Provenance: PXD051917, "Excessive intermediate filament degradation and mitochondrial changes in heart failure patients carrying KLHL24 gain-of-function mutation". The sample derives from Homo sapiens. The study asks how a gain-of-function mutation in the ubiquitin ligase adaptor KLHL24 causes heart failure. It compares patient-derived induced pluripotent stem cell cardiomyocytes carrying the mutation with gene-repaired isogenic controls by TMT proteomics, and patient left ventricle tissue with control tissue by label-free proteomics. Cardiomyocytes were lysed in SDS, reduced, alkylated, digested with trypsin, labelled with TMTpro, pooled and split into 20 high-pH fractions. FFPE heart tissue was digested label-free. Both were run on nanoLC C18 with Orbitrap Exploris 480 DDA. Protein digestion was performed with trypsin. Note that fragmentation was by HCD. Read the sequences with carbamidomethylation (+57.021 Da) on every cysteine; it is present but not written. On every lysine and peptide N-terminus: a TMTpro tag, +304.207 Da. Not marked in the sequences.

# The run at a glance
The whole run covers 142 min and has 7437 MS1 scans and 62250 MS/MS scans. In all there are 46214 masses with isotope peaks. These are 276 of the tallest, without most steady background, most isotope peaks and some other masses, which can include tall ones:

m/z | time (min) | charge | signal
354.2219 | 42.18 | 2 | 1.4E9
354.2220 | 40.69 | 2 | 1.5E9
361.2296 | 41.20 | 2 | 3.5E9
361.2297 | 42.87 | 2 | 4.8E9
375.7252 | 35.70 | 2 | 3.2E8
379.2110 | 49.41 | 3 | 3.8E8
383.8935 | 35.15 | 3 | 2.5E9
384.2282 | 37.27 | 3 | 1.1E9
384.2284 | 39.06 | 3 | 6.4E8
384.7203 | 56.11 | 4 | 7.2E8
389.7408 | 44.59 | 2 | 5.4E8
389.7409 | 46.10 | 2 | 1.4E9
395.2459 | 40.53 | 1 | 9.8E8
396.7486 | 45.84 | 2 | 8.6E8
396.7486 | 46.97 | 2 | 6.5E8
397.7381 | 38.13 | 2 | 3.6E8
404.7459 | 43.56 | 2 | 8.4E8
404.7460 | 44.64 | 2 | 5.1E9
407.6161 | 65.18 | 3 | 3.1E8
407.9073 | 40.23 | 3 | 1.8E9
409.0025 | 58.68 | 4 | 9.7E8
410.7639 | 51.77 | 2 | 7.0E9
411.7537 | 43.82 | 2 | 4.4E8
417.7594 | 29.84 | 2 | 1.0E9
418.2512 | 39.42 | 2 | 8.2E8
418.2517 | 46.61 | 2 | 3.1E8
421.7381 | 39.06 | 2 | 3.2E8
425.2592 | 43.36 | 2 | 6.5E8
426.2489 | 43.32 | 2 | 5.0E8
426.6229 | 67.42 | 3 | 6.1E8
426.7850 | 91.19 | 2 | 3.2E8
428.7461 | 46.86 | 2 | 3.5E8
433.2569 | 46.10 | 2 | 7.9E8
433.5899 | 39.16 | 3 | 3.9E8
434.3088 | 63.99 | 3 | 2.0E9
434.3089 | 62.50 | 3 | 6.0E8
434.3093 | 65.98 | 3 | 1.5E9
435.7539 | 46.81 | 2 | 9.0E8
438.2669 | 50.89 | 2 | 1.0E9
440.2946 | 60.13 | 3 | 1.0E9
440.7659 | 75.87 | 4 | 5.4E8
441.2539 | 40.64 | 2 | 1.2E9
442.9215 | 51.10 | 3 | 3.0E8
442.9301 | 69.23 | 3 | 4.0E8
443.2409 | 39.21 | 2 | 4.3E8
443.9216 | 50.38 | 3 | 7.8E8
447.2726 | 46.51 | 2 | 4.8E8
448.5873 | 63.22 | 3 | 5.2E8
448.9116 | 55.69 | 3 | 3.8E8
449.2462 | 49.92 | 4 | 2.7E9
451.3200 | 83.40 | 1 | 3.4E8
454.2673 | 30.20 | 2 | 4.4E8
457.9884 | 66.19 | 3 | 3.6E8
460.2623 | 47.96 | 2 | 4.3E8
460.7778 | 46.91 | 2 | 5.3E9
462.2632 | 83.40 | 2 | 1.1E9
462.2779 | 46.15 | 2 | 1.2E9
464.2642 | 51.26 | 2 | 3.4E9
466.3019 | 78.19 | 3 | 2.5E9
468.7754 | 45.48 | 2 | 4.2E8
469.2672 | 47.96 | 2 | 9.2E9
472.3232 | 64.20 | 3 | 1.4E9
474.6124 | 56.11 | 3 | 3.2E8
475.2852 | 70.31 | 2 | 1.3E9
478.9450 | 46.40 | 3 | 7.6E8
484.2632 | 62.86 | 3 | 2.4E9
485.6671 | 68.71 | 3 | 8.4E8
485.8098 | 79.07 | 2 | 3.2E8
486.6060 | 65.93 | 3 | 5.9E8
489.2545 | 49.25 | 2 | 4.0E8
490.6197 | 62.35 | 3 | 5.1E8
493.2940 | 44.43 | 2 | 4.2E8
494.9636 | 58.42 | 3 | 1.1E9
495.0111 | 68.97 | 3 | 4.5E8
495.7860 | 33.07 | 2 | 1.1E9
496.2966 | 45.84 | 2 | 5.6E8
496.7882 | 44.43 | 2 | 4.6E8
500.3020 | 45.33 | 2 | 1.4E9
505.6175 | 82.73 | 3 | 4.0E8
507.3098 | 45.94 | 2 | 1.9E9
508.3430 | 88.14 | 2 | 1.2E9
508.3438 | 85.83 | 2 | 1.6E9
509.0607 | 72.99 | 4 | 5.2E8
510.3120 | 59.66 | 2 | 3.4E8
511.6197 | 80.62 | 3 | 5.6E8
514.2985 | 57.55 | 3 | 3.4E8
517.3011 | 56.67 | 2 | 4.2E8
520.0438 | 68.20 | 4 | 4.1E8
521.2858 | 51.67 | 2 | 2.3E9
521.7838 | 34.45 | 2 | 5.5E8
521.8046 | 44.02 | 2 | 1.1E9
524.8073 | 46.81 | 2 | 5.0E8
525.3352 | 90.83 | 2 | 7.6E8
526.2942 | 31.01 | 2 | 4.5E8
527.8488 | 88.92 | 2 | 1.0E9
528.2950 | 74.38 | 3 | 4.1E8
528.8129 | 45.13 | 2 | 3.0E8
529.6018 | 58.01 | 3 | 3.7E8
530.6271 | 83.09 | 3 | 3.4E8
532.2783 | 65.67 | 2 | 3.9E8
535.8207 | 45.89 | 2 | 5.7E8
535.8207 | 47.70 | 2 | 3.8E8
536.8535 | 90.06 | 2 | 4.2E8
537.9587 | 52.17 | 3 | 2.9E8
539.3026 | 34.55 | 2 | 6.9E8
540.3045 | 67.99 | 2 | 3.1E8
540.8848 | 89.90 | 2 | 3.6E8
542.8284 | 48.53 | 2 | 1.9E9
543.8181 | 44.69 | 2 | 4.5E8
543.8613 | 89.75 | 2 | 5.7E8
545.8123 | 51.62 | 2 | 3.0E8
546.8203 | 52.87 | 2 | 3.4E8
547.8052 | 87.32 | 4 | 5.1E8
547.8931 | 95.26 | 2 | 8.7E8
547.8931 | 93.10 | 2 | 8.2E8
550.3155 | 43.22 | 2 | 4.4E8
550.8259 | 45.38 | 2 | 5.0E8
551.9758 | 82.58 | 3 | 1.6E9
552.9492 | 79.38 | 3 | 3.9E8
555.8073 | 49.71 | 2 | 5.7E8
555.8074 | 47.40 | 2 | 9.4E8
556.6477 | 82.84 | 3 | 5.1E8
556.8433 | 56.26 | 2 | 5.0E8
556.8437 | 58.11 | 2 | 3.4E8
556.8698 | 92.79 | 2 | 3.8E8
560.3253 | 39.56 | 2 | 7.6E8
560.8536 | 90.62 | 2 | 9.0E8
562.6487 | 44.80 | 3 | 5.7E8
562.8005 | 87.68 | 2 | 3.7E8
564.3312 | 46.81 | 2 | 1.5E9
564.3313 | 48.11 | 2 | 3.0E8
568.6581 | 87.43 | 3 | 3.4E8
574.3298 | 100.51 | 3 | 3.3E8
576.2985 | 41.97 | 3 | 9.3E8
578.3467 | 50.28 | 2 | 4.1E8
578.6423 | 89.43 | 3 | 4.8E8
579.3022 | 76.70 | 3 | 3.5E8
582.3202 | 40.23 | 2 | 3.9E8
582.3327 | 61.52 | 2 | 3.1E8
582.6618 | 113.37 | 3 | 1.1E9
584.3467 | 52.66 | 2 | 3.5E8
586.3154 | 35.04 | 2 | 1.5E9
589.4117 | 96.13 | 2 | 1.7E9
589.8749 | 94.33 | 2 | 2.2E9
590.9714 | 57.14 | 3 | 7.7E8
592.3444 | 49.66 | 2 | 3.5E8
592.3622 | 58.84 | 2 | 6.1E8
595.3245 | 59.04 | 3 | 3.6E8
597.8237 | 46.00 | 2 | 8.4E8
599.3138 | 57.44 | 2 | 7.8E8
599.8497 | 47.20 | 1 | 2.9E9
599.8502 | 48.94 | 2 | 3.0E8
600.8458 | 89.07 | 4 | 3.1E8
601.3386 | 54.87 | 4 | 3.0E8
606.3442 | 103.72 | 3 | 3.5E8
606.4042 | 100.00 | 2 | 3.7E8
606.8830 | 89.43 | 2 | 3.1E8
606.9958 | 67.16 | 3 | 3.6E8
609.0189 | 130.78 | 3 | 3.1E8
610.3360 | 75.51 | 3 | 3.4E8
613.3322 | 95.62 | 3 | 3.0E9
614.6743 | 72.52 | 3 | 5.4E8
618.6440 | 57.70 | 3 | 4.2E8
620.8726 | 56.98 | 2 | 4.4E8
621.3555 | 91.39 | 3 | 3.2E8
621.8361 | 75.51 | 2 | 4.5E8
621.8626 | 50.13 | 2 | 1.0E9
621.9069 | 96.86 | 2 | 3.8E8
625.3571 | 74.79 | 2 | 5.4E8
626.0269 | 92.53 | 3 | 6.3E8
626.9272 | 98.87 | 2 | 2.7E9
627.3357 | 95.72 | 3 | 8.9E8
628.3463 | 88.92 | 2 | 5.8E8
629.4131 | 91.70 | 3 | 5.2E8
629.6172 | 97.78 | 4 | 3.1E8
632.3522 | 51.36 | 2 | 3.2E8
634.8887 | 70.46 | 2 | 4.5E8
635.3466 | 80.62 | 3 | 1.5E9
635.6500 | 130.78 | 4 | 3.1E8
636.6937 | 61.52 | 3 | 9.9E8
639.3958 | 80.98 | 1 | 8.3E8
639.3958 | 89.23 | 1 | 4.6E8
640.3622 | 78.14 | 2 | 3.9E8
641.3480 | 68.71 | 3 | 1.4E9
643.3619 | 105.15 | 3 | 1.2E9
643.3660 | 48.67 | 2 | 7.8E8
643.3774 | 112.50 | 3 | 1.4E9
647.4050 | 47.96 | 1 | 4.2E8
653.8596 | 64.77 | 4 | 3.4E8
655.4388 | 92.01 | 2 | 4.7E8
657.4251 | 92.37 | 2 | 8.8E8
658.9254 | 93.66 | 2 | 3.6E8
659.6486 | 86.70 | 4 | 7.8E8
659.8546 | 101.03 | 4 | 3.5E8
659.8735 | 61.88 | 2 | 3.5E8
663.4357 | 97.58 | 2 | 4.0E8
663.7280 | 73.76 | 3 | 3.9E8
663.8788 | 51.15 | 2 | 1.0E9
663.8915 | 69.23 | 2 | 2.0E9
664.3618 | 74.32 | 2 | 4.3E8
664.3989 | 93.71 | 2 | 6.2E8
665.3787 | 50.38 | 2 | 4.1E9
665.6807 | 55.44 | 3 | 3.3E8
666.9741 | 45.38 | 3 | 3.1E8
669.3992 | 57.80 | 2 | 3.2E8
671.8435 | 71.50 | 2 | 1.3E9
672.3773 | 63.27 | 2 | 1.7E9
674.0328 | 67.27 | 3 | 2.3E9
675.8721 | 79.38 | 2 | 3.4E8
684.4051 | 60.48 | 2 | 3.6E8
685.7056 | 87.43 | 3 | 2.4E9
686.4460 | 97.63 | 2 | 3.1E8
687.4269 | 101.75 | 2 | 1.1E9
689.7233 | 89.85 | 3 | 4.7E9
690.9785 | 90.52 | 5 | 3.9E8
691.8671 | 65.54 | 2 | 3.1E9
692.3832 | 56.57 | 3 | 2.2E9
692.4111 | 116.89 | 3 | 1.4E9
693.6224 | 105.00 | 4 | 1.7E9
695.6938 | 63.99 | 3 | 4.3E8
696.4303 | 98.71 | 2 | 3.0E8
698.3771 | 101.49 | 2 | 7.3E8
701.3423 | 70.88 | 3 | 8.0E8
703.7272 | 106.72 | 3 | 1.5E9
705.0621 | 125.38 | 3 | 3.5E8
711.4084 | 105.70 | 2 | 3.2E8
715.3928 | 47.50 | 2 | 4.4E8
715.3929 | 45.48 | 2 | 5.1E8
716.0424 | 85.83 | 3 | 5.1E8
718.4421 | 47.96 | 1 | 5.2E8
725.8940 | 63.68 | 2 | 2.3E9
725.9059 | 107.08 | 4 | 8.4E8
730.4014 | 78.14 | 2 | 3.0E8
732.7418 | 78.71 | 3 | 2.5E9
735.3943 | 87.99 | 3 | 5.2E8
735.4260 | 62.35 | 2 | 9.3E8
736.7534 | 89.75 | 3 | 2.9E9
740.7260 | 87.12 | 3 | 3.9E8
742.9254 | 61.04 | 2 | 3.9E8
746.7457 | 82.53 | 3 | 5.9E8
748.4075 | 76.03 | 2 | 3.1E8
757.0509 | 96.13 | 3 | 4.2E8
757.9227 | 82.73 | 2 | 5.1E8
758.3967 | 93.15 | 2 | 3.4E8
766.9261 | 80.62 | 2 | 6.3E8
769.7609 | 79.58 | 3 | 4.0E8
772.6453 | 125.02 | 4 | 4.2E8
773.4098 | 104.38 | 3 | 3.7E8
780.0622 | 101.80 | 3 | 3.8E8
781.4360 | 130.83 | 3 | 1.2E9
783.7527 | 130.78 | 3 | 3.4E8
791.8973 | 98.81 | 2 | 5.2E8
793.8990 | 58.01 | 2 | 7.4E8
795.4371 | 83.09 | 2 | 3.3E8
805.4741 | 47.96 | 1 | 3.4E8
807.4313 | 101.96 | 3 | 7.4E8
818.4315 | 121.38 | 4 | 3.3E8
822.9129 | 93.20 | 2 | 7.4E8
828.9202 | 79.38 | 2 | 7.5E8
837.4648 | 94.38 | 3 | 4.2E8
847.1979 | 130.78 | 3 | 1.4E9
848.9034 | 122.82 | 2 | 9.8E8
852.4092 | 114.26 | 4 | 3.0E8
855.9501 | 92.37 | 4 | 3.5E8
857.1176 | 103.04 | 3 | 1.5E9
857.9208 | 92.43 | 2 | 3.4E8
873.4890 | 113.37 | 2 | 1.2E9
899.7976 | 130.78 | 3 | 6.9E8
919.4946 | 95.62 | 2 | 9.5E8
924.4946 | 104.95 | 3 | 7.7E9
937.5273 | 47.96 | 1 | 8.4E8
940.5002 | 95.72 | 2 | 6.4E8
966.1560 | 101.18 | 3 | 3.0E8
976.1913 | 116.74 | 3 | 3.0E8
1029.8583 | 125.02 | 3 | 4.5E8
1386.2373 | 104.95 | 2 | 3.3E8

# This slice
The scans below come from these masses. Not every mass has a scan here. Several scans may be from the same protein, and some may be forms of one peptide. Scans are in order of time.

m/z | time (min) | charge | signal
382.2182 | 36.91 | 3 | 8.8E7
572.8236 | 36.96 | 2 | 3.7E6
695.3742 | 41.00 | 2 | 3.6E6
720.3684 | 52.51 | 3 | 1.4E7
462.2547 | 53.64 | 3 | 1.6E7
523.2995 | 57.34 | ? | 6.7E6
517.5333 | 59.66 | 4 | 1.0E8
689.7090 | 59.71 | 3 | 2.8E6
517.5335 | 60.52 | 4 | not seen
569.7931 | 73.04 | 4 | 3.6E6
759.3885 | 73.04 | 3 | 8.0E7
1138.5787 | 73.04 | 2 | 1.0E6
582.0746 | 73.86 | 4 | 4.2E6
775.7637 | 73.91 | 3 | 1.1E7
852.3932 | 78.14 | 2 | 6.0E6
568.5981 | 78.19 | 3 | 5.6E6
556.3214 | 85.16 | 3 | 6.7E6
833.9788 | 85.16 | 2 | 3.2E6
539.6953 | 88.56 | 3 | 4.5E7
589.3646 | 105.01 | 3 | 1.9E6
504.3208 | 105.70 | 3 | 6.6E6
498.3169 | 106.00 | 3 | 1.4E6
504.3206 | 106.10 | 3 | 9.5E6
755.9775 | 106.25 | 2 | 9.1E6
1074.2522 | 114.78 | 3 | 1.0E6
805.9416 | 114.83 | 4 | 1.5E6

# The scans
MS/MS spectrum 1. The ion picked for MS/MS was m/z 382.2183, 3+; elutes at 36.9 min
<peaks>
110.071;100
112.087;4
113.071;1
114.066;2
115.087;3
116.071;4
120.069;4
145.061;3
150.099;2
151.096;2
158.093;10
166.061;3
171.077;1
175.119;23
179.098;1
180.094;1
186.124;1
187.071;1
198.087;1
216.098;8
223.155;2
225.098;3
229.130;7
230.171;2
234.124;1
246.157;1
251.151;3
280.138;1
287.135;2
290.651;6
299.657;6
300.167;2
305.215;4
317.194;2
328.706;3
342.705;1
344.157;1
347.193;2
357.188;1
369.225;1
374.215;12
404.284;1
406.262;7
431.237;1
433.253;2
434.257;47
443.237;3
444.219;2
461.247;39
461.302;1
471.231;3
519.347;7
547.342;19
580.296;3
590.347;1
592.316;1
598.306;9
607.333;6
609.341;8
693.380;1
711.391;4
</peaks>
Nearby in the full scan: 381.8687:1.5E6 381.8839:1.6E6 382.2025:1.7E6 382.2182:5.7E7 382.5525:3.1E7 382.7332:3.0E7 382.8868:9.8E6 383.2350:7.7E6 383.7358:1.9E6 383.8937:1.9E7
Best match: ELHSGAAR, probability 0.99
Source protein: Titin (TTN, Q8WZ42)
Fragment matches: 110.071 [imm. H] | 112.087 [imm. R-17] | 145.061 [SG internal] | 158.093 [y1-17] | 175.119 [y1] | 179.098 [y4-17(2+)] | 198.087 [SGA-18 internal] | 216.098 [SGA internal] | 223.155 [LH-28 internal] | 225.098 [HS internal] | 229.130 [y2-17] | 246.157 [y2] | 251.151 [LH internal] | 287.135 [SGAA internal] | 290.651 [y6-18(2+)] | 299.657 [y6(2+)] | 300.167 [y3-17] | 305.215 [intact tag] | 317.194 [y3] | 342.705 [b3(2+)] | 347.193 [y7-18(2+)] | 357.188 [y4-17] | 374.215 [y4] | 406.262 [a1] | 434.257 [b1] | 443.237 [y5-18] | 444.219 [y5-17] | 461.247 [y5] | 519.347 [a2] | 547.342 [b2] | 580.296 [y6-18] | 598.306 [y6] | 693.380 [y7-18] | 711.391 [y7]

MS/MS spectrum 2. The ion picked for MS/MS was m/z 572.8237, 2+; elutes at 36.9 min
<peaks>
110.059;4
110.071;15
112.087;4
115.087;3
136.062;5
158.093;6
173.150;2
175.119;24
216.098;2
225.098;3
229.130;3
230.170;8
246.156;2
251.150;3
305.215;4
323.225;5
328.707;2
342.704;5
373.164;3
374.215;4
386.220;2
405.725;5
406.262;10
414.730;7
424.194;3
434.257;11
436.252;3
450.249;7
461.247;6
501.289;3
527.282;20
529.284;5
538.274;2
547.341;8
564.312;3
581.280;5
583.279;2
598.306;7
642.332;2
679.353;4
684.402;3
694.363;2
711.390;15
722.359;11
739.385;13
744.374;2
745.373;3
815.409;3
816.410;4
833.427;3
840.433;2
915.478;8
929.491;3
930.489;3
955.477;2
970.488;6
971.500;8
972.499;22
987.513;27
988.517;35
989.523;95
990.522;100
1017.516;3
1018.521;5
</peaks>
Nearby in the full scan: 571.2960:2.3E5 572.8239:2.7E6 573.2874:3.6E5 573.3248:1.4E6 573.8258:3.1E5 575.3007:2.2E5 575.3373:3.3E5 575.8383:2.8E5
Same neutral mass as scan 1, at another charge and at about the same time. Recurring here: that scan's b1, b2, y1, y2, y4, y5, y6 and y7.
Best match: ELHSGAAR, probability 0.99
Source protein: Titin (TTN, Q8WZ42)
Fragment matches: 110.071 [imm. H] | 112.087 [imm. R-17] | 158.093 [y1-17] | 175.119 [y1] | 216.098 [SGA internal] | 229.130 [y2-17] | 246.156 [y2] | 305.215 [intact tag] | 374.215 [y4] | 386.220 [b4(2+)] | 405.725 [b5-18(2+)] | 406.262 [a1] | 414.730 [b5(2+)] | 434.257 [b1] | 450.249 [b6(2+)] | 461.247 [y5] | 547.341 [b2] | 564.312 [precursor-17(2+)] | 581.280 [y6-17] | 598.306 [y6] | 684.402 [b3] | 694.363 [y7-17] | 711.390 [y7]

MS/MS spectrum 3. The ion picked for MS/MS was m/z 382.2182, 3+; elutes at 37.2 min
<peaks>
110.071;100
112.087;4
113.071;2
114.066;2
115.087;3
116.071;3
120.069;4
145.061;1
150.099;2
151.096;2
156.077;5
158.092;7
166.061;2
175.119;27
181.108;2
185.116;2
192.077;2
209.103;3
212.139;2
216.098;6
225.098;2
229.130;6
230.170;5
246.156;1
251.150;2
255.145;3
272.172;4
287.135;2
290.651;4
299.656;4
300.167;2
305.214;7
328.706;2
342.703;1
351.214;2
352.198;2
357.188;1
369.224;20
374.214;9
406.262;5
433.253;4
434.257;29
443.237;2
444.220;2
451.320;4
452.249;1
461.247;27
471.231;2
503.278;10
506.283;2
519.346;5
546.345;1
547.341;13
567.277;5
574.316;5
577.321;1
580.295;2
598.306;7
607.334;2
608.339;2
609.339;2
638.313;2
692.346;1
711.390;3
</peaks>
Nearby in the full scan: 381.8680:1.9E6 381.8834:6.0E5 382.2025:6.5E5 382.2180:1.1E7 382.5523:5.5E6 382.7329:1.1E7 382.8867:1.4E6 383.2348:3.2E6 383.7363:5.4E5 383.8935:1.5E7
Same neutral mass as scan 2, in a different charge state and at about the same time. Shared peaks include scan 2's b1, b2, y1, y2, y4, y5, y6 and y7.
Best match: ELHSGAAR, probability 0.99
Source protein: Titin (TTN, Q8WZ42)
Fragment matches: 110.071 [imm. H] | 112.087 [imm. R-17] | 145.061 [SG internal] | 158.092 [y1-17] | 175.119 [y1] | 216.098 [SGA internal] | 225.098 [HS internal] | 229.130 [y2-17] | 246.156 [y2] | 251.150 [LH internal] | 287.135 [SGAA internal] | 290.651 [y6-18(2+)] | 299.656 [y6(2+)] | 300.167 [y3-17] | 305.214 [intact tag] | 342.703 [b3(2+)] | 357.188 [y4-17] | 374.214 [y4] | 406.262 [a1] | 434.257 [b1] | 443.237 [y5-18] | 444.220 [y5-17] | 461.247 [y5] | 519.346 [a2] | 547.341 [b2] | 580.295 [y6-18] | 598.306 [y6] | 711.390 [y7]
Probable second peptide in the scan: M[Oxidation]DAHPPR (3+, m/z 381.87): 272.172 [y2] | 369.224 [y3] | 506.283 [y4] | 567.277 [b2] | 577.321 [y5] | 638.313 [b3] | 692.346 [y6]

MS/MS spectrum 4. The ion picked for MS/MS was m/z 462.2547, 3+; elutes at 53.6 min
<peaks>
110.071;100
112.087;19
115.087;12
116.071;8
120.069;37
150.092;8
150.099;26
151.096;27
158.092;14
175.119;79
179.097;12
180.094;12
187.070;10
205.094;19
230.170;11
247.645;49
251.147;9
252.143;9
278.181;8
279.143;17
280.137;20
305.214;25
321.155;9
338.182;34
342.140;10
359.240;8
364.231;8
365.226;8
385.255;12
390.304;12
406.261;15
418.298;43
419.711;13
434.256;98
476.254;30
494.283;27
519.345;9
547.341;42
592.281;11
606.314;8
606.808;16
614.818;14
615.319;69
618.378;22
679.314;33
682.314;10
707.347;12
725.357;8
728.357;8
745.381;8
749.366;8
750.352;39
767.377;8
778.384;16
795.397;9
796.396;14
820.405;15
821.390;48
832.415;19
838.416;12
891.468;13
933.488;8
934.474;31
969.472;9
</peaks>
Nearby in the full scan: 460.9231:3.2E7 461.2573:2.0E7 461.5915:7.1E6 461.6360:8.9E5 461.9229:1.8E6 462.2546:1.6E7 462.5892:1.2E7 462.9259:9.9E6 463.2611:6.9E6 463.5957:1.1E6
Best match: EIAASDRYR, probability 0.99
Source protein: Titin (TTN, Q8WZ42)
Fragment matches: 112.087 [imm. R-17] | 158.092 [y1-17] | 175.119 [y1] | 247.645 [y3(2+)] | 305.214 [intact tag] | 321.155 [y2-17] | 338.182 [y2] | 406.261 [a1] | 419.711 [y7(2+)] | 434.256 [b1] | 476.254 [y8(2+)] | 494.283 [y3] | 519.345 [a2] | 547.341 [b2] | 592.281 [y4-17] | 618.378 [b3] | 679.314 [y5-17] | 749.366 [y6-18] | 750.352 [y6-17] | 767.377 [y6] | 820.405 [y7-18] | 821.390 [y7-17] | 838.416 [y7] | 891.468 [b6] | 933.488 [y8-18] | 934.474 [y8-17]

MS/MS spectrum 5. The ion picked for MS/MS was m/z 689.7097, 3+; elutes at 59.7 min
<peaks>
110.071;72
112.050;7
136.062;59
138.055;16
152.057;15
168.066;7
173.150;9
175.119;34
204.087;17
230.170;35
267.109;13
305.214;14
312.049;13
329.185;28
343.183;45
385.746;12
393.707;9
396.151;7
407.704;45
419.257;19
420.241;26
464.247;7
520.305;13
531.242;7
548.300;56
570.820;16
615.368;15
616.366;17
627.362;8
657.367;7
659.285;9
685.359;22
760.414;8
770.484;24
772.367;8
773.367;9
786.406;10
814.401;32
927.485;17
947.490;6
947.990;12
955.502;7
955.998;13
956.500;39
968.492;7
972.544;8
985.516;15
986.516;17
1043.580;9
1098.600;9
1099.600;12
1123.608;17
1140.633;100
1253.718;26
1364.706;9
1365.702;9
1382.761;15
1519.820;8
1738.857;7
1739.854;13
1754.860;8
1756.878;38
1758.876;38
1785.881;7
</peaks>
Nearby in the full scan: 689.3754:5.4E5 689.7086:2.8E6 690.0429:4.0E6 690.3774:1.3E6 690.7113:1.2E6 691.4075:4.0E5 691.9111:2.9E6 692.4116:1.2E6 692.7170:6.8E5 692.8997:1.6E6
Best match: NEHELPASDKYR, probability 0.99
Source protein: Titin (TTN, Q8WZ42)
Fragment matches: 110.071 [imm. H] | 175.119 [y1] | 267.109 [EH internal] | 305.214 [intact tag] | 343.183 [b3(2+)] | 385.746 [y3(2+)] | 396.151 [EHE internal] | 407.704 [b4(2+)] | 419.257 [b1] | 464.247 [b5(2+)] | 520.305 [a2] | 548.300 [b2] | 570.820 [y7(2+)] | 627.362 [y8(2+)] | 657.367 [a3] | 685.359 [b3] | 760.414 [y10(2+)] | 770.484 [y3] | 786.406 [a4] | 814.401 [b4] | 927.485 [b5] | 972.544 [y5] | 1043.580 [y6] | 1123.608 [y7-17] | 1140.633 [y7] | 1253.718 [y8] | 1382.761 [y9] | 1519.820 [y10]

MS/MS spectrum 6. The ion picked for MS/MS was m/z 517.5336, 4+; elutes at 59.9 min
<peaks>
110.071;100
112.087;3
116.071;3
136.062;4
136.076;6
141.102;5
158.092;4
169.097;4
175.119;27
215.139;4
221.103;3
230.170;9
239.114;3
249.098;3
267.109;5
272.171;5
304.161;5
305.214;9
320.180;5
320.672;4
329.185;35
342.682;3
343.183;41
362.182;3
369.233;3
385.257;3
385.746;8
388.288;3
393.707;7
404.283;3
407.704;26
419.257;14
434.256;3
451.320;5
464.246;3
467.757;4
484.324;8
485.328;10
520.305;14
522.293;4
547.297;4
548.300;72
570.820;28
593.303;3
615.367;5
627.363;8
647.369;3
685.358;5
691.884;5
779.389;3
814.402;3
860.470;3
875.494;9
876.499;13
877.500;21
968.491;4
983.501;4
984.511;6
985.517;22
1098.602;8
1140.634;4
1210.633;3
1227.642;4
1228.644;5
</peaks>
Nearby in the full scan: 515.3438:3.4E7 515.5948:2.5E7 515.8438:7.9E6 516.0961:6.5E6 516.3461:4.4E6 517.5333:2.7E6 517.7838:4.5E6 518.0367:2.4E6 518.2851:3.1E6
Same neutral mass as scan 5, in a different charge state and at about the same time. Shared peaks include scan 5's b4, b4(2+), b5(2+), y1, y3(2+), y7, y7(2+) and y8(2+).
Best match: NEHELPASDKYR, probability 0.99
Source protein: Titin (TTN, Q8WZ42)
Fragment matches: 110.071 [imm. H] | 112.087 [imm. R-17] | 136.076 [imm. Y] | 141.102 [PA-28 internal] | 158.092 [y1-17] | 169.097 [PA internal] | 175.119 [y1] | 239.114 [EH-28 internal] | 249.098 [EH-18 internal] | 267.109 [EH internal] | 305.214 [intact tag] | 343.183 [b3(2+)] | 385.746 [y3(2+)] | 407.704 [b4(2+)] | 419.257 [b1] | 434.256 [y4-18(2+)] | 464.246 [b5(2+)] | 520.305 [a2] | 522.293 [y6(2+)] | 548.300 [b2] | 570.820 [y7(2+)] | 627.363 [y8(2+)] | 685.358 [b3] | 691.884 [y9(2+)] | 814.402 [b4] | 1140.634 [y7]

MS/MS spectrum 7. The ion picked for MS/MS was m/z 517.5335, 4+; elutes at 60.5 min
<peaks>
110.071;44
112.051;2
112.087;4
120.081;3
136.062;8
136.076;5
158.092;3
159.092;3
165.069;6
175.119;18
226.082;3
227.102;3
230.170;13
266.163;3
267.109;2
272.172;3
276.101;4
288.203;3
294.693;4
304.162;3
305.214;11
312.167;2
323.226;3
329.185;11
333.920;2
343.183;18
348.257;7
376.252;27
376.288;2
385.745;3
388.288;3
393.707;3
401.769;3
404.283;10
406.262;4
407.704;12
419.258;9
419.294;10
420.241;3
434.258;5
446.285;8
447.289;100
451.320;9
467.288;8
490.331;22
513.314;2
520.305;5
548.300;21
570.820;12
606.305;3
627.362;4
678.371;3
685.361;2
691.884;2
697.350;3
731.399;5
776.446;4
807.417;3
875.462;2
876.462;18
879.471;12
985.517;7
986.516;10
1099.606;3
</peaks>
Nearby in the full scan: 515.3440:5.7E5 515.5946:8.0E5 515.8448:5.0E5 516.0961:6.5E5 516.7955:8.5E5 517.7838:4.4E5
The same precursor as scan 6. Recurring here: that scan's b3, b3(2+), b4(2+), y1, y3(2+), y7(2+), y8(2+) and y9(2+).
Best match: NEHELPASDKYR, probability 0.99
Source protein: Titin (TTN, Q8WZ42)
Fragment matches: 110.071 [imm. H] | 112.087 [imm. R-17] | 136.076 [imm. Y] | 158.092 [y1-17] | 175.119 [y1] | 305.214 [intact tag] | 343.183 [b3(2+)] | 385.745 [y3(2+)] | 407.704 [b4(2+)] | 419.258 [b1] | 434.258 [y4-18(2+)] | 520.305 [a2] | 548.300 [b2] | 570.820 [y7(2+)] | 627.362 [y8(2+)] | 685.361 [b3] | 691.884 [y9(2+)]

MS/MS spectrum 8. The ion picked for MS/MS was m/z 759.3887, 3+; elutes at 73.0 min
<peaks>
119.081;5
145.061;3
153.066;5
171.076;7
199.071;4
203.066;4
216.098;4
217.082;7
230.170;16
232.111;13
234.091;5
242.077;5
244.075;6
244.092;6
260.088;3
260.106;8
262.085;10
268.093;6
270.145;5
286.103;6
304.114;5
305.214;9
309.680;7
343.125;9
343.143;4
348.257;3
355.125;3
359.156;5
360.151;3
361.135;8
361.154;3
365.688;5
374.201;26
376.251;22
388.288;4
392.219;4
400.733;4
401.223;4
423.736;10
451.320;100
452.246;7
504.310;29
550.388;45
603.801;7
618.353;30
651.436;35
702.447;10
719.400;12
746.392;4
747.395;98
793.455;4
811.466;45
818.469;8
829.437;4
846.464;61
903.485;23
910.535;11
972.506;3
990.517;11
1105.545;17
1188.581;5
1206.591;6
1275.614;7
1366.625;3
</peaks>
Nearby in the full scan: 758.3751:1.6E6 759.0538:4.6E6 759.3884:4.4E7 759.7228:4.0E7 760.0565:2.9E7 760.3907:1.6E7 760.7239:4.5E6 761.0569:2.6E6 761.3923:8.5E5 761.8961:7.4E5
Best match: AQNEVGSDTCVCTVK, probability 0.99
Source protein: Titin (TTN, Q8WZ42)
Fragment matches: 145.061 [GS internal] | 199.071 [DT-18 internal] | 203.066 [SD internal] | 216.098 [NE-28 internal] | 217.082 [DT internal] | 232.111 [CV-28 internal] | 234.091 [TC-28 internal] | 242.077 [GSD-18 internal] | 244.075 [TC-18 internal] | 244.092 [NE internal] | 260.088 [GSD internal] | 260.106 [CV internal] | 262.085 [TC internal] | 286.103 [SDT-18 internal] | 304.114 [SDT internal] | 305.214 [intact tag] | 343.143 [TCV-18 internal] | 348.257 [a1] | 359.156 [VGSD internal] | 361.135 [GSDT internal] | 361.154 [TCV internal] | 376.251 [b1] | 451.320 [y1] | 504.310 [b2] | 550.388 [y2] | 618.353 [b3] | 651.436 [y3] | 719.400 [a4] | 747.395 [b4] | 793.455 [y4-18] | 811.466 [y4] | 818.469 [a5] | 829.437 [b5-17] | 846.464 [b5] | 903.485 [b6] | 910.535 [y5] | 972.506 [b7-18] | 990.517 [b7] | 1105.545 [b8] | 1188.581 [b9-18] | 1206.591 [b9] | 1366.625 [b10]

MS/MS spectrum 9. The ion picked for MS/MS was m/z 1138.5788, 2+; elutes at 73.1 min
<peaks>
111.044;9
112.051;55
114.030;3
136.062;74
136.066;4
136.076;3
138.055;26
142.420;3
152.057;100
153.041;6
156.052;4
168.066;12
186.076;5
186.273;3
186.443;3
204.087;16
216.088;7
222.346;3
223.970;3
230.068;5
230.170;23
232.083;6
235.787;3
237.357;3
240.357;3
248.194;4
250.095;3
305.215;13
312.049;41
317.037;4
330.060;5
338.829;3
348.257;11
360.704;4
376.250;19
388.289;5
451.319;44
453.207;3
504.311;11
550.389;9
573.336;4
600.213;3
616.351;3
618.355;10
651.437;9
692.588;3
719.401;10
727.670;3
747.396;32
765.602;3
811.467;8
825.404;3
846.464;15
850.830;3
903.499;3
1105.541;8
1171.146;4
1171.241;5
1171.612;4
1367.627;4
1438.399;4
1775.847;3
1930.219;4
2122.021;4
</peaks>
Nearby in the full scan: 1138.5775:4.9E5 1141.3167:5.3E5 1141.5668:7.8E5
The same neutral mass as scan 8, at another charge and at about the same time. Recurring here: scan 8's b3, b4, b5, b8, y1, y2, y3 and y4.
Best match: AQNEVGSDTCVCTVK, probability 0.99
Source protein: Titin (TTN, Q8WZ42)
Fragment matches: 305.215 [intact tag] | 348.257 [a1] | 376.250 [b1] | 451.319 [y1] | 504.311 [b2] | 550.389 [y2] | 618.355 [b3] | 651.437 [y3] | 719.401 [a4] | 747.396 [b4] | 811.467 [y4] | 846.464 [b5] | 1105.541 [b8] | 1171.612 [y7]

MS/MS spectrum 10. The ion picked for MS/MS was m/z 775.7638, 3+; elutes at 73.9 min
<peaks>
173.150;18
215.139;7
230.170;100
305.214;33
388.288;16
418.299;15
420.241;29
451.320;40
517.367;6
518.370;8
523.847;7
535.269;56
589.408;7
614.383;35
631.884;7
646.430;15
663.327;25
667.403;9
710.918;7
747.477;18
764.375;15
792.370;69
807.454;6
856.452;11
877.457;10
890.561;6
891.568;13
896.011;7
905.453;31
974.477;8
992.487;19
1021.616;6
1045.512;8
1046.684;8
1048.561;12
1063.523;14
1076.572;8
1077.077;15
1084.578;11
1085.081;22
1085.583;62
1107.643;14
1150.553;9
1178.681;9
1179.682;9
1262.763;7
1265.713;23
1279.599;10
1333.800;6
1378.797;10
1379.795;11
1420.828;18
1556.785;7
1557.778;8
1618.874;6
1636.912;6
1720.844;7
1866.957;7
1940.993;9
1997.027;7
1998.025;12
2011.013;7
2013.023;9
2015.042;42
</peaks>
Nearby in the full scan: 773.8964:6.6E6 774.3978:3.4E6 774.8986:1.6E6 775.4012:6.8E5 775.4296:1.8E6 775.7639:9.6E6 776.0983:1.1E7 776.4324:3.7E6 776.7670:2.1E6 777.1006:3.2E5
Best match: DDQEISASEKYK, probability 0.99
Source protein: Titin (TTN, Q8WZ42)
Fragment matches: 305.214 [intact tag] | 420.241 [b1] | 451.320 [y1] | 523.847 [y3(2+)] | 535.269 [b2] | 614.383 [y2] | 631.884 [y5(2+)] | 663.327 [b3] | 667.403 [y6(2+)] | 710.918 [y7(2+)] | 764.375 [a4] | 792.370 [b4] | 856.452 [b10(2+)] | 877.457 [a5] | 896.011 [y10(2+)] | 905.453 [b5] | 974.477 [b6-18] | 992.487 [b6] | 1045.512 [b7-18] | 1046.684 [y3] | 1063.523 [b7] | 1150.553 [b8] | 1262.763 [y5] | 1279.599 [b9] | 1333.800 [y6] | 1420.828 [y7]

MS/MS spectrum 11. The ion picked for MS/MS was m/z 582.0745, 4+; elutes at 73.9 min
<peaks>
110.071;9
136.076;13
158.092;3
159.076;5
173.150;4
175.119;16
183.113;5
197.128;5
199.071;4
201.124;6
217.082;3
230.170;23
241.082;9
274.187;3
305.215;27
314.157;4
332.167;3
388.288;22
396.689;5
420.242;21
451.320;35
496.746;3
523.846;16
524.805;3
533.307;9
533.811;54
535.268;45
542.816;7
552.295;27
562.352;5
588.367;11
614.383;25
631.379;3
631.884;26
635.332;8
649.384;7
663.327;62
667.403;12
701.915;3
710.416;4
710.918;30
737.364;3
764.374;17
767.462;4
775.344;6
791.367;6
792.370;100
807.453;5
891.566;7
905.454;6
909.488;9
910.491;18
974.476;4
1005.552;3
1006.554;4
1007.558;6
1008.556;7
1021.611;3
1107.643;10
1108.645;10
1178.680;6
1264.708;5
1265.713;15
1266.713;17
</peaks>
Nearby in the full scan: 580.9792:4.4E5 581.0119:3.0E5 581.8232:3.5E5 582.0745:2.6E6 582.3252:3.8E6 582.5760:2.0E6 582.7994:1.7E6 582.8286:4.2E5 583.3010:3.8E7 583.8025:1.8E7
Same neutral mass as scan 10, at another charge and at about the same time. The peaks in common include that scan's b4, b5, y1, y2, y3(2+), y5(2+), y6(2+) and y7(2+).
Best match: DDQEISASEKYK, probability 0.99
Source protein: Titin (TTN, Q8WZ42)
Fragment matches: 136.076 [imm. Y] | 159.076 [SA internal] | 183.113 [IS-18 internal] | 199.071 [SE-18 internal] | 201.124 [IS internal] | 217.082 [SE internal] | 305.215 [intact tag] | 420.242 [b1] | 451.320 [y1] | 523.846 [y3(2+)] | 535.268 [b2] | 562.352 [EK internal] | 588.367 [y4(2+)] | 614.383 [y2] | 631.884 [y5(2+)] | 635.332 [a3] | 649.384 [SEK internal] | 663.327 [b3] | 667.403 [y6(2+)] | 701.915 [y7-18(2+)] | 710.918 [y7(2+)] | 764.374 [a4] | 767.462 [y8(2+)] | 775.344 [b4-17] | 792.370 [b4] | 905.454 [b5] | 974.476 [b6-18]

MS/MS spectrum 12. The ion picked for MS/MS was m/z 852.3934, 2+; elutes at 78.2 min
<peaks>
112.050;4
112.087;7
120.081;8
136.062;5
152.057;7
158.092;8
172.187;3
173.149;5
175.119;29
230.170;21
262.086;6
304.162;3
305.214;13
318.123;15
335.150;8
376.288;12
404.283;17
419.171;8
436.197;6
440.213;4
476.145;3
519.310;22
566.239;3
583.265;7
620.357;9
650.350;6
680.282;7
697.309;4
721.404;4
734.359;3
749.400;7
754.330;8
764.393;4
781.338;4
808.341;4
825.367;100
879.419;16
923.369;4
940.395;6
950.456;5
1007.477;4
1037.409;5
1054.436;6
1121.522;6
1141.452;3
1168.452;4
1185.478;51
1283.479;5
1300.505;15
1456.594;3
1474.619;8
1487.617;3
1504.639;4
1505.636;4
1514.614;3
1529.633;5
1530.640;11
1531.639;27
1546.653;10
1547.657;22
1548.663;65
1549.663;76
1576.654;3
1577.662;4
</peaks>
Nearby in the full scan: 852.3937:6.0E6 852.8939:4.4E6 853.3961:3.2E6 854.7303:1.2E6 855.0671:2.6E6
Best match: VDMNDAGNFTCR, probability 0.99
Source protein: Titin (TTN, Q8WZ42)
Fragment matches: 112.087 [imm. R-17] | 120.081 [imm. F] | 158.092 [y1-17] | 175.119 [y1] | 262.086 [TC internal] | 305.214 [intact tag] | 318.123 [y2-17] | 335.150 [y2] | 376.288 [a1] | 404.283 [b1] | 419.171 [y3-17] | 436.197 [y3] | 476.145 [DMND internal] | 519.310 [b2] | 566.239 [y4-17] | 583.265 [y4] | 650.350 [b3] | 680.282 [y5-17] | 697.309 [y5] | 754.330 [y6] | 764.393 [b4] | 808.341 [y7-17] | 825.367 [y7] | 879.419 [b5] | 923.369 [y8-17] | 940.395 [y8] | 950.456 [b6] | 1007.477 [b7] | 1037.409 [y9-17] | 1054.436 [y9] | 1121.522 [b8] | 1168.452 [y10-17] | 1185.478 [y10] | 1283.479 [y11-17] | 1300.505 [y11]

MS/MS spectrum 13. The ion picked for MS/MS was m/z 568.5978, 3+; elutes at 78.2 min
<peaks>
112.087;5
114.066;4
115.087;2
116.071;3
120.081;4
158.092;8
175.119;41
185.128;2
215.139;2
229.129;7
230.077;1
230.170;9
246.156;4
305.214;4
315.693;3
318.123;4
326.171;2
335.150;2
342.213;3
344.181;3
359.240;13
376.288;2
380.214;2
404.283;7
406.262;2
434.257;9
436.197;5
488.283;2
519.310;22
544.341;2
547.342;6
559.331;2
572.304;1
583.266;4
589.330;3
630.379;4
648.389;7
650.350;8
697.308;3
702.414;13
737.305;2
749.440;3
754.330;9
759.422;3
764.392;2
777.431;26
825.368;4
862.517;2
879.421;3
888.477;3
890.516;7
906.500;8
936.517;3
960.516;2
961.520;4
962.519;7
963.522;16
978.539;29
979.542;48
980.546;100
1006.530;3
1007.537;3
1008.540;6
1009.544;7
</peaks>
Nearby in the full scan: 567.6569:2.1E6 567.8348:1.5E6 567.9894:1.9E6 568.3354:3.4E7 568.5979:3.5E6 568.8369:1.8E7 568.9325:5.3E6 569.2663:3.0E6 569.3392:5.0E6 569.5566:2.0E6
Same neutral mass as scan 12, in a different charge state and at about the same time. Shared peaks include scan 12's b5, y1, y2, y3, y4, y5, y6 and y7.
Best match: VDMNDAGNFTCR, probability 0.99
Source protein: Titin (TTN, Q8WZ42)
Fragment matches: 112.087 [imm. R-17] | 120.081 [imm. F] | 158.092 [y1-17] | 175.119 [y1] | 305.214 [intact tag] | 318.123 [y2-17] | 335.150 [y2] | 376.288 [a1] | 404.283 [b1] | 436.197 [y3] | 519.310 [b2] | 583.266 [y4] | 650.350 [b3] | 697.308 [y5] | 737.305 [y6-17] | 754.330 [y6] | 764.392 [b4] | 825.368 [y7] | 879.421 [b5]

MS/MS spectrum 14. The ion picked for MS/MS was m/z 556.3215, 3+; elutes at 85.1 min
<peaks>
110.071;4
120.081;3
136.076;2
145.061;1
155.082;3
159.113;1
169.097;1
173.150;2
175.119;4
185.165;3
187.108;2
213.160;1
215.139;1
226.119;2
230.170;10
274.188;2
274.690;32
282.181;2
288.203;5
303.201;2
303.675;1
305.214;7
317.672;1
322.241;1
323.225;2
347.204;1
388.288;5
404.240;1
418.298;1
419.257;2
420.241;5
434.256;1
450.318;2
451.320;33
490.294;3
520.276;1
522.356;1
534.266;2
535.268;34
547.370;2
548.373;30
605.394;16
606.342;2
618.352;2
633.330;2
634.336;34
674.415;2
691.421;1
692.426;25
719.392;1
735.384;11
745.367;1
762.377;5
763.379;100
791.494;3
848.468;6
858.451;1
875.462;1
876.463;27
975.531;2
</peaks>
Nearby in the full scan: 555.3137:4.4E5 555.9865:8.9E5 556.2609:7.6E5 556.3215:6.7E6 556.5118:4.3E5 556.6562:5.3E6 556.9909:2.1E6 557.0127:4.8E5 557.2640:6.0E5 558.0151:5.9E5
Best match: DDVELVSGPK, probability 0.99
Source protein: Titin (TTN, Q8WZ42)
Fragment matches: 145.061 [SG internal] | 155.082 [GP internal] | 159.113 [VS-28 internal] | 169.097 [VS-18 internal] | 185.165 [LV-28 internal] | 187.108 [VS internal] | 213.160 [LV internal] | 274.690 [y2(2+)] | 303.201 [y3(2+)] | 305.214 [intact tag] | 420.241 [b1] | 451.320 [y1] | 535.268 [b2] | 548.373 [y2] | 605.394 [y3] | 606.342 [a3] | 634.336 [b3] | 674.415 [y4-18] | 692.426 [y4] | 735.384 [a4] | 745.367 [b4-18] | 763.379 [b4] | 791.494 [y5] | 848.468 [a5] | 858.451 [b5-18] | 876.463 [b5] | 975.531 [b6]

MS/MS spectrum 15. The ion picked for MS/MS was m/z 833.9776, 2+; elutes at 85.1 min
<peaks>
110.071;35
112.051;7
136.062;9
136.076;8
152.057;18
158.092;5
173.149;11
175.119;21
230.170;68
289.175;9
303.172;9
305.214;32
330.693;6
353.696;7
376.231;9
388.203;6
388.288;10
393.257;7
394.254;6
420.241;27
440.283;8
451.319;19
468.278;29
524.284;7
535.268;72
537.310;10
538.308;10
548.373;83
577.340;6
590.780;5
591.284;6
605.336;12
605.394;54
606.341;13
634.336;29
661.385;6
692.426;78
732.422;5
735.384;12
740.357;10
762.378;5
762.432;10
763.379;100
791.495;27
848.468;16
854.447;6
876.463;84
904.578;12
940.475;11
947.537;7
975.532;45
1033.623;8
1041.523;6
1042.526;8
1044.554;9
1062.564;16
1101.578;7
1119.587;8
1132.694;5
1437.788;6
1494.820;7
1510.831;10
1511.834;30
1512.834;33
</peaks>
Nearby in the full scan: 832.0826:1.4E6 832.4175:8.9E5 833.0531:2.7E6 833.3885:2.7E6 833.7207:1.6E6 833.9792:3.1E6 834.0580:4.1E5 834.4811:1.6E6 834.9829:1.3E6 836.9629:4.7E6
The same neutral mass as scan 14, at another charge and at about the same time. Recurring here: scan 14's b4, b5, b6, y1, y2, y3, y4 and y5.
Best match: DDVELVSGPK, probability 0.99
Source protein: Titin (TTN, Q8WZ42)
Fragment matches: 305.214 [intact tag] | 420.241 [b1] | 451.319 [y1] | 535.268 [b2] | 548.373 [y2] | 605.394 [y3] | 606.341 [a3] | 634.336 [b3] | 692.426 [y4] | 735.384 [a4] | 763.379 [b4] | 791.495 [y5] | 848.468 [a5] | 876.463 [b5] | 904.578 [y6] | 947.537 [a6] | 975.532 [b6] | 1033.623 [y7] | 1044.554 [b7-18] | 1062.564 [b7] | 1101.578 [b8-18] | 1119.587 [b8] | 1132.694 [y8]

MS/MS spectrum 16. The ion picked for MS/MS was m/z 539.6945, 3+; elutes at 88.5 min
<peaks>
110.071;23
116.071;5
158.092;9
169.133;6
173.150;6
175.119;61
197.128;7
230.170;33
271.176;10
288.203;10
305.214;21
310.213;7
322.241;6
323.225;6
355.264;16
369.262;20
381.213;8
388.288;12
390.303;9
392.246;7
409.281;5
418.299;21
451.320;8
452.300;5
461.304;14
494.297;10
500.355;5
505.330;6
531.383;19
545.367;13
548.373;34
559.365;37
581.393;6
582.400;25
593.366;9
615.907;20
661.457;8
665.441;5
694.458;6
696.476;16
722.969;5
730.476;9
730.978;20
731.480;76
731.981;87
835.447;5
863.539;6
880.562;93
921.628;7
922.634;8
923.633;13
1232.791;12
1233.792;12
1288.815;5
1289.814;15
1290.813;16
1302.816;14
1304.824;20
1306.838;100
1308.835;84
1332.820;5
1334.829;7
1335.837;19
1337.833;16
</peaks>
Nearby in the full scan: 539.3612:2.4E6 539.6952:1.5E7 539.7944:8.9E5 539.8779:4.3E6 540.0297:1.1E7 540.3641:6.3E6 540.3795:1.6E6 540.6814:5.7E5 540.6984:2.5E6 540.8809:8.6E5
Best match: KPSPVLVLR, probability 0.99
Source protein: Titin (TTN, Q8WZ42)
Fragment matches: 158.092 [y1-17] | 175.119 [y1] | 271.176 [y2-17] | 288.203 [y2] | 305.214 [intact tag] | 310.213 [PVL internal] | 369.262 [b1(2+)] | 381.213 [PSPV internal] | 409.281 [PVLV internal] | 452.300 [b3-18(2+)] | 461.304 [b3(2+)] | 494.297 [PSPVL internal] | 500.355 [y4] | 559.365 [b5(2+)] | 582.400 [y5-17] | 593.366 [PSPVLV internal] | 615.907 [b6(2+)] | 665.441 [b7(2+)] | 696.476 [y6] | 863.539 [y8-17] | 880.562 [y8]

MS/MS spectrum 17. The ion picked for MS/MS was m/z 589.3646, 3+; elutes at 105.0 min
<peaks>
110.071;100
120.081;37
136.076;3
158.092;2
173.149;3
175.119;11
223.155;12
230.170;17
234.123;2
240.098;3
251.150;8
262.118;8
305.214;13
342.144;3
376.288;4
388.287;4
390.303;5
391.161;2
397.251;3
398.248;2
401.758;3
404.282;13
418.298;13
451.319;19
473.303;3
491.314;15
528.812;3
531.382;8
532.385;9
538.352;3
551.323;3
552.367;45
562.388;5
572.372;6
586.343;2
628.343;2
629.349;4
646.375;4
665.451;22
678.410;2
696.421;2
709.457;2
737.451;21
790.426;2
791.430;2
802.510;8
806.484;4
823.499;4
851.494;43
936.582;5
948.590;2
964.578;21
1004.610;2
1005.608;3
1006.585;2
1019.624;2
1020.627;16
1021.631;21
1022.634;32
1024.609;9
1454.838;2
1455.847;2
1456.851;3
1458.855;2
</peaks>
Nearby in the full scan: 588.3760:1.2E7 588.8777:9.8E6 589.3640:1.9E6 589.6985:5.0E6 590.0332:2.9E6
Best match: VSVFNLHITK, probability 0.99
Source protein: Titin (TTN, Q8WZ42)
Fragment matches: 110.071 [imm. H] | 120.081 [imm. F] | 223.155 [LH-28 internal] | 234.123 [FN-28 internal] | 251.150 [LH internal] | 262.118 [FN internal] | 305.214 [intact tag] | 376.288 [a1] | 401.758 [y4(2+)] | 404.282 [b1] | 451.319 [y1] | 473.303 [b2-18] | 491.314 [b2] | 551.323 [b7(2+)] | 552.367 [y2] | 562.388 [a3] | 572.372 [b3-18] | 665.451 [y3] | 709.457 [a4] | 737.451 [b4] | 802.510 [y4] | 823.499 [a5] | 851.494 [b5] | 936.582 [a6] | 964.578 [b6]

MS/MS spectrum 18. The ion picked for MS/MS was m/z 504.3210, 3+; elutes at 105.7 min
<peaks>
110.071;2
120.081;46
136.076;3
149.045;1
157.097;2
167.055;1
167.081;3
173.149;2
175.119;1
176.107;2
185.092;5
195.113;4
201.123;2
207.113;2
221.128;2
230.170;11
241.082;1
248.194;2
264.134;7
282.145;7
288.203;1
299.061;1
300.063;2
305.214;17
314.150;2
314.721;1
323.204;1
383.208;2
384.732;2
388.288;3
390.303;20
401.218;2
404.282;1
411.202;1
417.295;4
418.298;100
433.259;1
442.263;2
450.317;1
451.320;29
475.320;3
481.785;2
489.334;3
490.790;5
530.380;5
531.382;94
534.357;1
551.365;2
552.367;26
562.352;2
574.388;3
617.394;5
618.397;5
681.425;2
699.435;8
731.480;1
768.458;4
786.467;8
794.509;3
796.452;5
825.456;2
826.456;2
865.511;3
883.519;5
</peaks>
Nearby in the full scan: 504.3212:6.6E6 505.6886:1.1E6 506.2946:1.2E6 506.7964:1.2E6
Best match: LIPPSFTK, probability 0.50 / IIPPSFTK, probability 0.50
The I/L forms fit the peaks equally well.
Source protein: Titin (TTN, Q8WZ42)
Fragment matches (first sequence): 120.081 [imm. F] | 157.097 [PS-28 internal] | 167.081 [PS-18 internal] | 185.092 [PS internal] | 195.113 [PP internal] | 264.134 [PPS-18 internal] | 282.145 [PPS internal] | 305.214 [intact tag] | 384.732 [y4-18(2+)] | 390.303 [a1] | 418.298 [b1] | 433.259 [y5-18(2+)] | 442.263 [y5(2+)] | 451.320 [y1] | 481.785 [y6-18(2+)] | 490.790 [y6(2+)] | 531.382 [b2] | 534.357 [y2-18] | 552.367 [y2] | 681.425 [y3-18] | 699.435 [y3] | 768.458 [y4-18] | 786.467 [y4] | 794.509 [b5-18] | 865.511 [y5-18] | 883.519 [y5]

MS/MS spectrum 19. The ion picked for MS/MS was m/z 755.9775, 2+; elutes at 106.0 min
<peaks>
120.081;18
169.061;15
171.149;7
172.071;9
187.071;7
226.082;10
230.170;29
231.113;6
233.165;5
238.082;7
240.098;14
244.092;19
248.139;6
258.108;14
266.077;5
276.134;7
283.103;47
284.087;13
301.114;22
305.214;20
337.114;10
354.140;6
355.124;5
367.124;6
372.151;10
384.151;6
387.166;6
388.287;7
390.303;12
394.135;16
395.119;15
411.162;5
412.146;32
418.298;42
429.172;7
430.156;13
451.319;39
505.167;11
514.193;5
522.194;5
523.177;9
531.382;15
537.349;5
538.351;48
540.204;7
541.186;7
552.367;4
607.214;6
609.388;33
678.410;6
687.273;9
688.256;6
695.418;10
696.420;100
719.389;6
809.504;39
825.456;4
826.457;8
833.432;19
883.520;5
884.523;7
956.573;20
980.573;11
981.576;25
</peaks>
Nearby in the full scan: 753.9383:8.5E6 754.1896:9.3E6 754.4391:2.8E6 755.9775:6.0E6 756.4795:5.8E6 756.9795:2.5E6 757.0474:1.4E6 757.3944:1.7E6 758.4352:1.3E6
Best match: LIPPSFTK, probability 0.50 / IIPPSFTK, probability 0.50
The I/L forms fit the peaks equally well.
Source protein: Titin (TTN, Q8WZ42)
Fragment matches (first sequence): 120.081 [imm. F] | 305.214 [intact tag] | 390.303 [a1] | 418.298 [b1] | 451.319 [y1] | 531.382 [b2] | 552.367 [y2] | 883.520 [y5] | 980.573 [y6]

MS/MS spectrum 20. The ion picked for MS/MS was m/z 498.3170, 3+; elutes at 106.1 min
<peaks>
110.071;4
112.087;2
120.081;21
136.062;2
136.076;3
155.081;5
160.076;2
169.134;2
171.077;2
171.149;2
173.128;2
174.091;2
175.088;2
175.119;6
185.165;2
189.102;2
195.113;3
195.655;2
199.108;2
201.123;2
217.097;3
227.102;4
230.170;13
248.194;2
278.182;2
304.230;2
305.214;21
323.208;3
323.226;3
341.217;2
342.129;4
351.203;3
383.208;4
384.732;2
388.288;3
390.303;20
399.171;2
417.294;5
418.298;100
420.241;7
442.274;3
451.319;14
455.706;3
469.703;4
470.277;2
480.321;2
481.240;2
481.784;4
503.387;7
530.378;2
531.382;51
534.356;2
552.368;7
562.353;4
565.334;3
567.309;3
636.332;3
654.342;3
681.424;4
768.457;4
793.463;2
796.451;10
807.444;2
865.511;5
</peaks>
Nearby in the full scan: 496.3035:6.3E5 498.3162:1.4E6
Best match: LIPPS[Dehydrated]FTK, probability 0.35 / LIPPSFT[Dehydrated]K, probability 0.20 / IIPPSFT[Dehydrated]K, probability 0.20
Source protein: Titin (TTN, Q8WZ42), if the peptide is right
Fragment matches (first sequence): 120.081 [imm. F] | 189.102 [S[Dehydrated]F-28 internal] | 195.113 [PP internal] | 217.097 [S[Dehydrated]F internal] | 305.214 [intact tag] | 341.217 [y3-18(2+)] | 384.732 [y4(2+)] | 390.303 [a1] | 418.298 [b1] | 451.319 [y1] | 481.784 [y6(2+)] | 503.387 [a2] | 531.382 [b2] | 534.356 [y2-18] | 552.368 [y2] | 681.424 [y3-18] | 768.457 [y4] | 865.511 [y5]

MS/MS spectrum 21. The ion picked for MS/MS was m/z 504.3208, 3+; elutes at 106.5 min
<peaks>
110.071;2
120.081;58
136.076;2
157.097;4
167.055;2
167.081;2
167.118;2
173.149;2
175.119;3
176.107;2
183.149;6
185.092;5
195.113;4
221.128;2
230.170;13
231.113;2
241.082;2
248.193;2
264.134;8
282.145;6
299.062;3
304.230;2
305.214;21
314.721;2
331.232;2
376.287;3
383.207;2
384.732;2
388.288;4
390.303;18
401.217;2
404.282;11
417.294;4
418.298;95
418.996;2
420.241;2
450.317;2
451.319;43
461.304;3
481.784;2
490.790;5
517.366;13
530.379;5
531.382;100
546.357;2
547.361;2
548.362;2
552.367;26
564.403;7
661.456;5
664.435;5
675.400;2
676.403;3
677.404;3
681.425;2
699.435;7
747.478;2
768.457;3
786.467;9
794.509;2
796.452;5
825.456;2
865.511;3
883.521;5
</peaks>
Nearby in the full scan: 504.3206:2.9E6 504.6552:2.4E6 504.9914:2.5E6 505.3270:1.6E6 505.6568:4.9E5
Best match: LIPPSFTK, probability 0.50 / IIPPSFTK, probability 0.50
The I/L forms fit the peaks equally well.
Source protein: Titin (TTN, Q8WZ42)
Fragment matches (first sequence): 120.081 [imm. F] | 157.097 [PS-28 internal] | 167.081 [PS-18 internal] | 167.118 [PP-28 internal] | 185.092 [PS internal] | 195.113 [PP internal] | 264.134 [PPS-18 internal] | 282.145 [PPS internal] | 305.214 [intact tag] | 384.732 [y4-18(2+)] | 390.303 [a1] | 418.298 [b1] | 451.319 [y1] | 481.784 [y6-18(2+)] | 490.790 [y6(2+)] | 531.382 [b2] | 552.367 [y2] | 681.425 [y3-18] | 699.435 [y3] | 768.457 [y4-18] | 786.467 [y4] | 794.509 [b5-18] | 865.511 [y5-18] | 883.521 [y5]

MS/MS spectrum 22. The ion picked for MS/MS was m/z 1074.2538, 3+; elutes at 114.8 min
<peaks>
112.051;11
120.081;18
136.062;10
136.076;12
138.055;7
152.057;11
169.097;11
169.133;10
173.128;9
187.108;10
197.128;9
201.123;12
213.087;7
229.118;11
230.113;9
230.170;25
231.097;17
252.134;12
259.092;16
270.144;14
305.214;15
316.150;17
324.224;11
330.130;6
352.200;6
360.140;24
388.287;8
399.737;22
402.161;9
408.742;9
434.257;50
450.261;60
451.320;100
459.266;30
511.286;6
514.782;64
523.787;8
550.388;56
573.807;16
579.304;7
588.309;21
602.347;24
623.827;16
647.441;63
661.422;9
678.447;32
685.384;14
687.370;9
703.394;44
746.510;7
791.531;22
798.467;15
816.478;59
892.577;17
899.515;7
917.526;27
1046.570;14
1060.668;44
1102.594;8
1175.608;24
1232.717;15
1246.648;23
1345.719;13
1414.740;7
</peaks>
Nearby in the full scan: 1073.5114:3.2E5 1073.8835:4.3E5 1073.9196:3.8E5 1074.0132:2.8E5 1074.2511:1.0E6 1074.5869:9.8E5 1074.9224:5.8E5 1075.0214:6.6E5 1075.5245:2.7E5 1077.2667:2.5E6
Best match: EPATITEEAVSIDVTQGDPATLQVK, probability 0.99
Source protein: Titin (TTN, Q8WZ42)
Fragment matches: 169.097 [PA internal] | 173.128 [SI-28 internal] | 187.108 [VS internal] | 201.123 [SI internal] | 213.087 [DP internal] | 229.118 [ID internal] | 230.113 [TQ internal] | 231.097 [TE internal] | 252.134 [PAT-18 internal] | 259.092 [EE internal] | 270.144 [PAT internal] | 305.214 [intact tag] | 316.150 [SID internal] | 330.130 [EEA internal] | 360.140 [TEE internal] | 402.161 [TQGD internal] | 434.257 [b1] | 451.320 [y1] | 511.286 [PATLQ internal] | 550.388 [y2] | 602.347 [b3] | 661.422 [y3-17] | 678.447 [y3] | 685.384 [b4-18] | 703.394 [b4] | 791.531 [y4] | 798.467 [b5-18] | 816.478 [b5] | 892.577 [y5] | 899.515 [b6-18] | 917.526 [b6] | 1046.570 [b7] | 1060.668 [y7] | 1175.608 [b8] | 1232.717 [y9] | 1246.648 [b9] | 1345.719 [b10] | 1414.740 [b11-18]

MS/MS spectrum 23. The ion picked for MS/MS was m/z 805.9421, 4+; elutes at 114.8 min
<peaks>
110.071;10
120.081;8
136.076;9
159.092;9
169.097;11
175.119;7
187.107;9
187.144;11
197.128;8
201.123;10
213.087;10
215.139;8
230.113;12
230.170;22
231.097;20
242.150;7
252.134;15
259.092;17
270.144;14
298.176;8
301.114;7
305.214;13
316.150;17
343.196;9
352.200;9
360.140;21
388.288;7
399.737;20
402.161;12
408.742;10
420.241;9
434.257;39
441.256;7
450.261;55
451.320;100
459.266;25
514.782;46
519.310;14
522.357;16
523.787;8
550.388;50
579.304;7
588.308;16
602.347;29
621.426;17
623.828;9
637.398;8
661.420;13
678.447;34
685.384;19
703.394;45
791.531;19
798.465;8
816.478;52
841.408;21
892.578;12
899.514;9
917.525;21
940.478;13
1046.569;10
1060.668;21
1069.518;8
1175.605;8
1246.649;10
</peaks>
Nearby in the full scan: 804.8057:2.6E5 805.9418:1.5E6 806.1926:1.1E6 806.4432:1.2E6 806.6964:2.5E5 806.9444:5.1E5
Same neutral mass as scan 22, at another charge and at about the same time. The peaks in common include that scan's b8, b9, y1, y2, y3, y4, y5 and y7.
Best match: EPATITEEAVSIDVTQGDPATLQVK, probability 0.99
Source protein: Titin (TTN, Q8WZ42)
Fragment matches: 169.097 [PA internal] | 187.107 [VS internal] | 187.144 [TI-28 internal] | 197.128 [TI-18 internal] | 201.123 [SI internal] | 213.087 [DP internal] | 215.139 [TI internal] | 230.113 [TQ internal] | 231.097 [TE internal] | 242.150 [LQ internal] | 252.134 [PAT-18 internal] | 259.092 [EE internal] | 270.144 [PAT internal] | 301.114 [QGD internal] | 305.214 [intact tag] | 316.150 [SID internal] | 343.196 [TLQ internal] | 360.140 [TEE internal] | 402.161 [TQGD internal] | 434.257 [b1] | 451.320 [y1] | 550.388 [y2] | 602.347 [b3] | 661.420 [y3-17] | 678.447 [y3] | 685.384 [b4-18] | 703.394 [b4] | 791.531 [y4] | 798.465 [b5-18] | 816.478 [b5] | 892.578 [y5] | 899.514 [b6-18] | 917.525 [b6] | 1046.569 [b7] | 1060.668 [y7] | 1175.605 [b8] | 1246.649 [b9]

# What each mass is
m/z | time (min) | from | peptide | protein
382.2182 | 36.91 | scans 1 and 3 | ELHSGAAR | TTN
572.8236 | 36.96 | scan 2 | ELHSGAAR | TTN
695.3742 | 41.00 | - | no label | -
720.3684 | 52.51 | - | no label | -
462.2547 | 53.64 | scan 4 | EIAASDRYR | TTN
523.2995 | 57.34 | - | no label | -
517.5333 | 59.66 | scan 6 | NEHELPASDKYR | TTN
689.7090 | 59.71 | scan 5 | NEHELPASDKYR | TTN
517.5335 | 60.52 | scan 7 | NEHELPASDKYR | TTN
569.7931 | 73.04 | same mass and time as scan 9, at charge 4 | AQNEVGSDTCVCTVK | TTN
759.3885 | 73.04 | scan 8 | AQNEVGSDTCVCTVK | TTN
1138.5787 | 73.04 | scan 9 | AQNEVGSDTCVCTVK | TTN
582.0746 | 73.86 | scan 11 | DDQEISASEKYK | TTN
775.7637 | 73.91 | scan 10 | DDQEISASEKYK | TTN
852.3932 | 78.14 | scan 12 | VDMNDAGNFTCR | TTN
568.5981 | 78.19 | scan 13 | VDMNDAGNFTCR | TTN
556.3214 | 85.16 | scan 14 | DDVELVSGPK | TTN
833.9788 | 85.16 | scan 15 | DDVELVSGPK | TTN
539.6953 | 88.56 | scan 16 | KPSPVLVLR | TTN
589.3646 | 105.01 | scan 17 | VSVFNLHITK | TTN
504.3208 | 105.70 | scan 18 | LIPPSFTK (I or L uncertain) | TTN
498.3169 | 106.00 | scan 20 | LIPPS[Dehydrated]FTK (only a guess) | TTN, if the peptide is right
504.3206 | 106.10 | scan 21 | LIPPSFTK (I or L uncertain) | TTN
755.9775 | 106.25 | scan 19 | LIPPSFTK (I or L uncertain) | TTN
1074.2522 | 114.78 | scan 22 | EPATITEEAVSIDVTQGDPATLQVK | TTN
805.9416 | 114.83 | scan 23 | EPATITEEAVSIDVTQGDPATLQVK | TTN

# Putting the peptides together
- Scans 1, 2, 3, 4, 5, 6, 7, 8, 9, 10, 11, 12, 13, 14, 15, 16, 17, 18, 19, 21, 22 and 23: 11 peptides of Titin (TTN, Q8WZ42). These scans cover residues 5079-5087, 5102-5113, 5504-5528, 5599-5606, 5638-5649, 5734-5741, 5793-5801, 5934-5943, 6293-6302, 6387-6398 and 6518-6532 of its 34350 residues. Scan 20 may belong here too.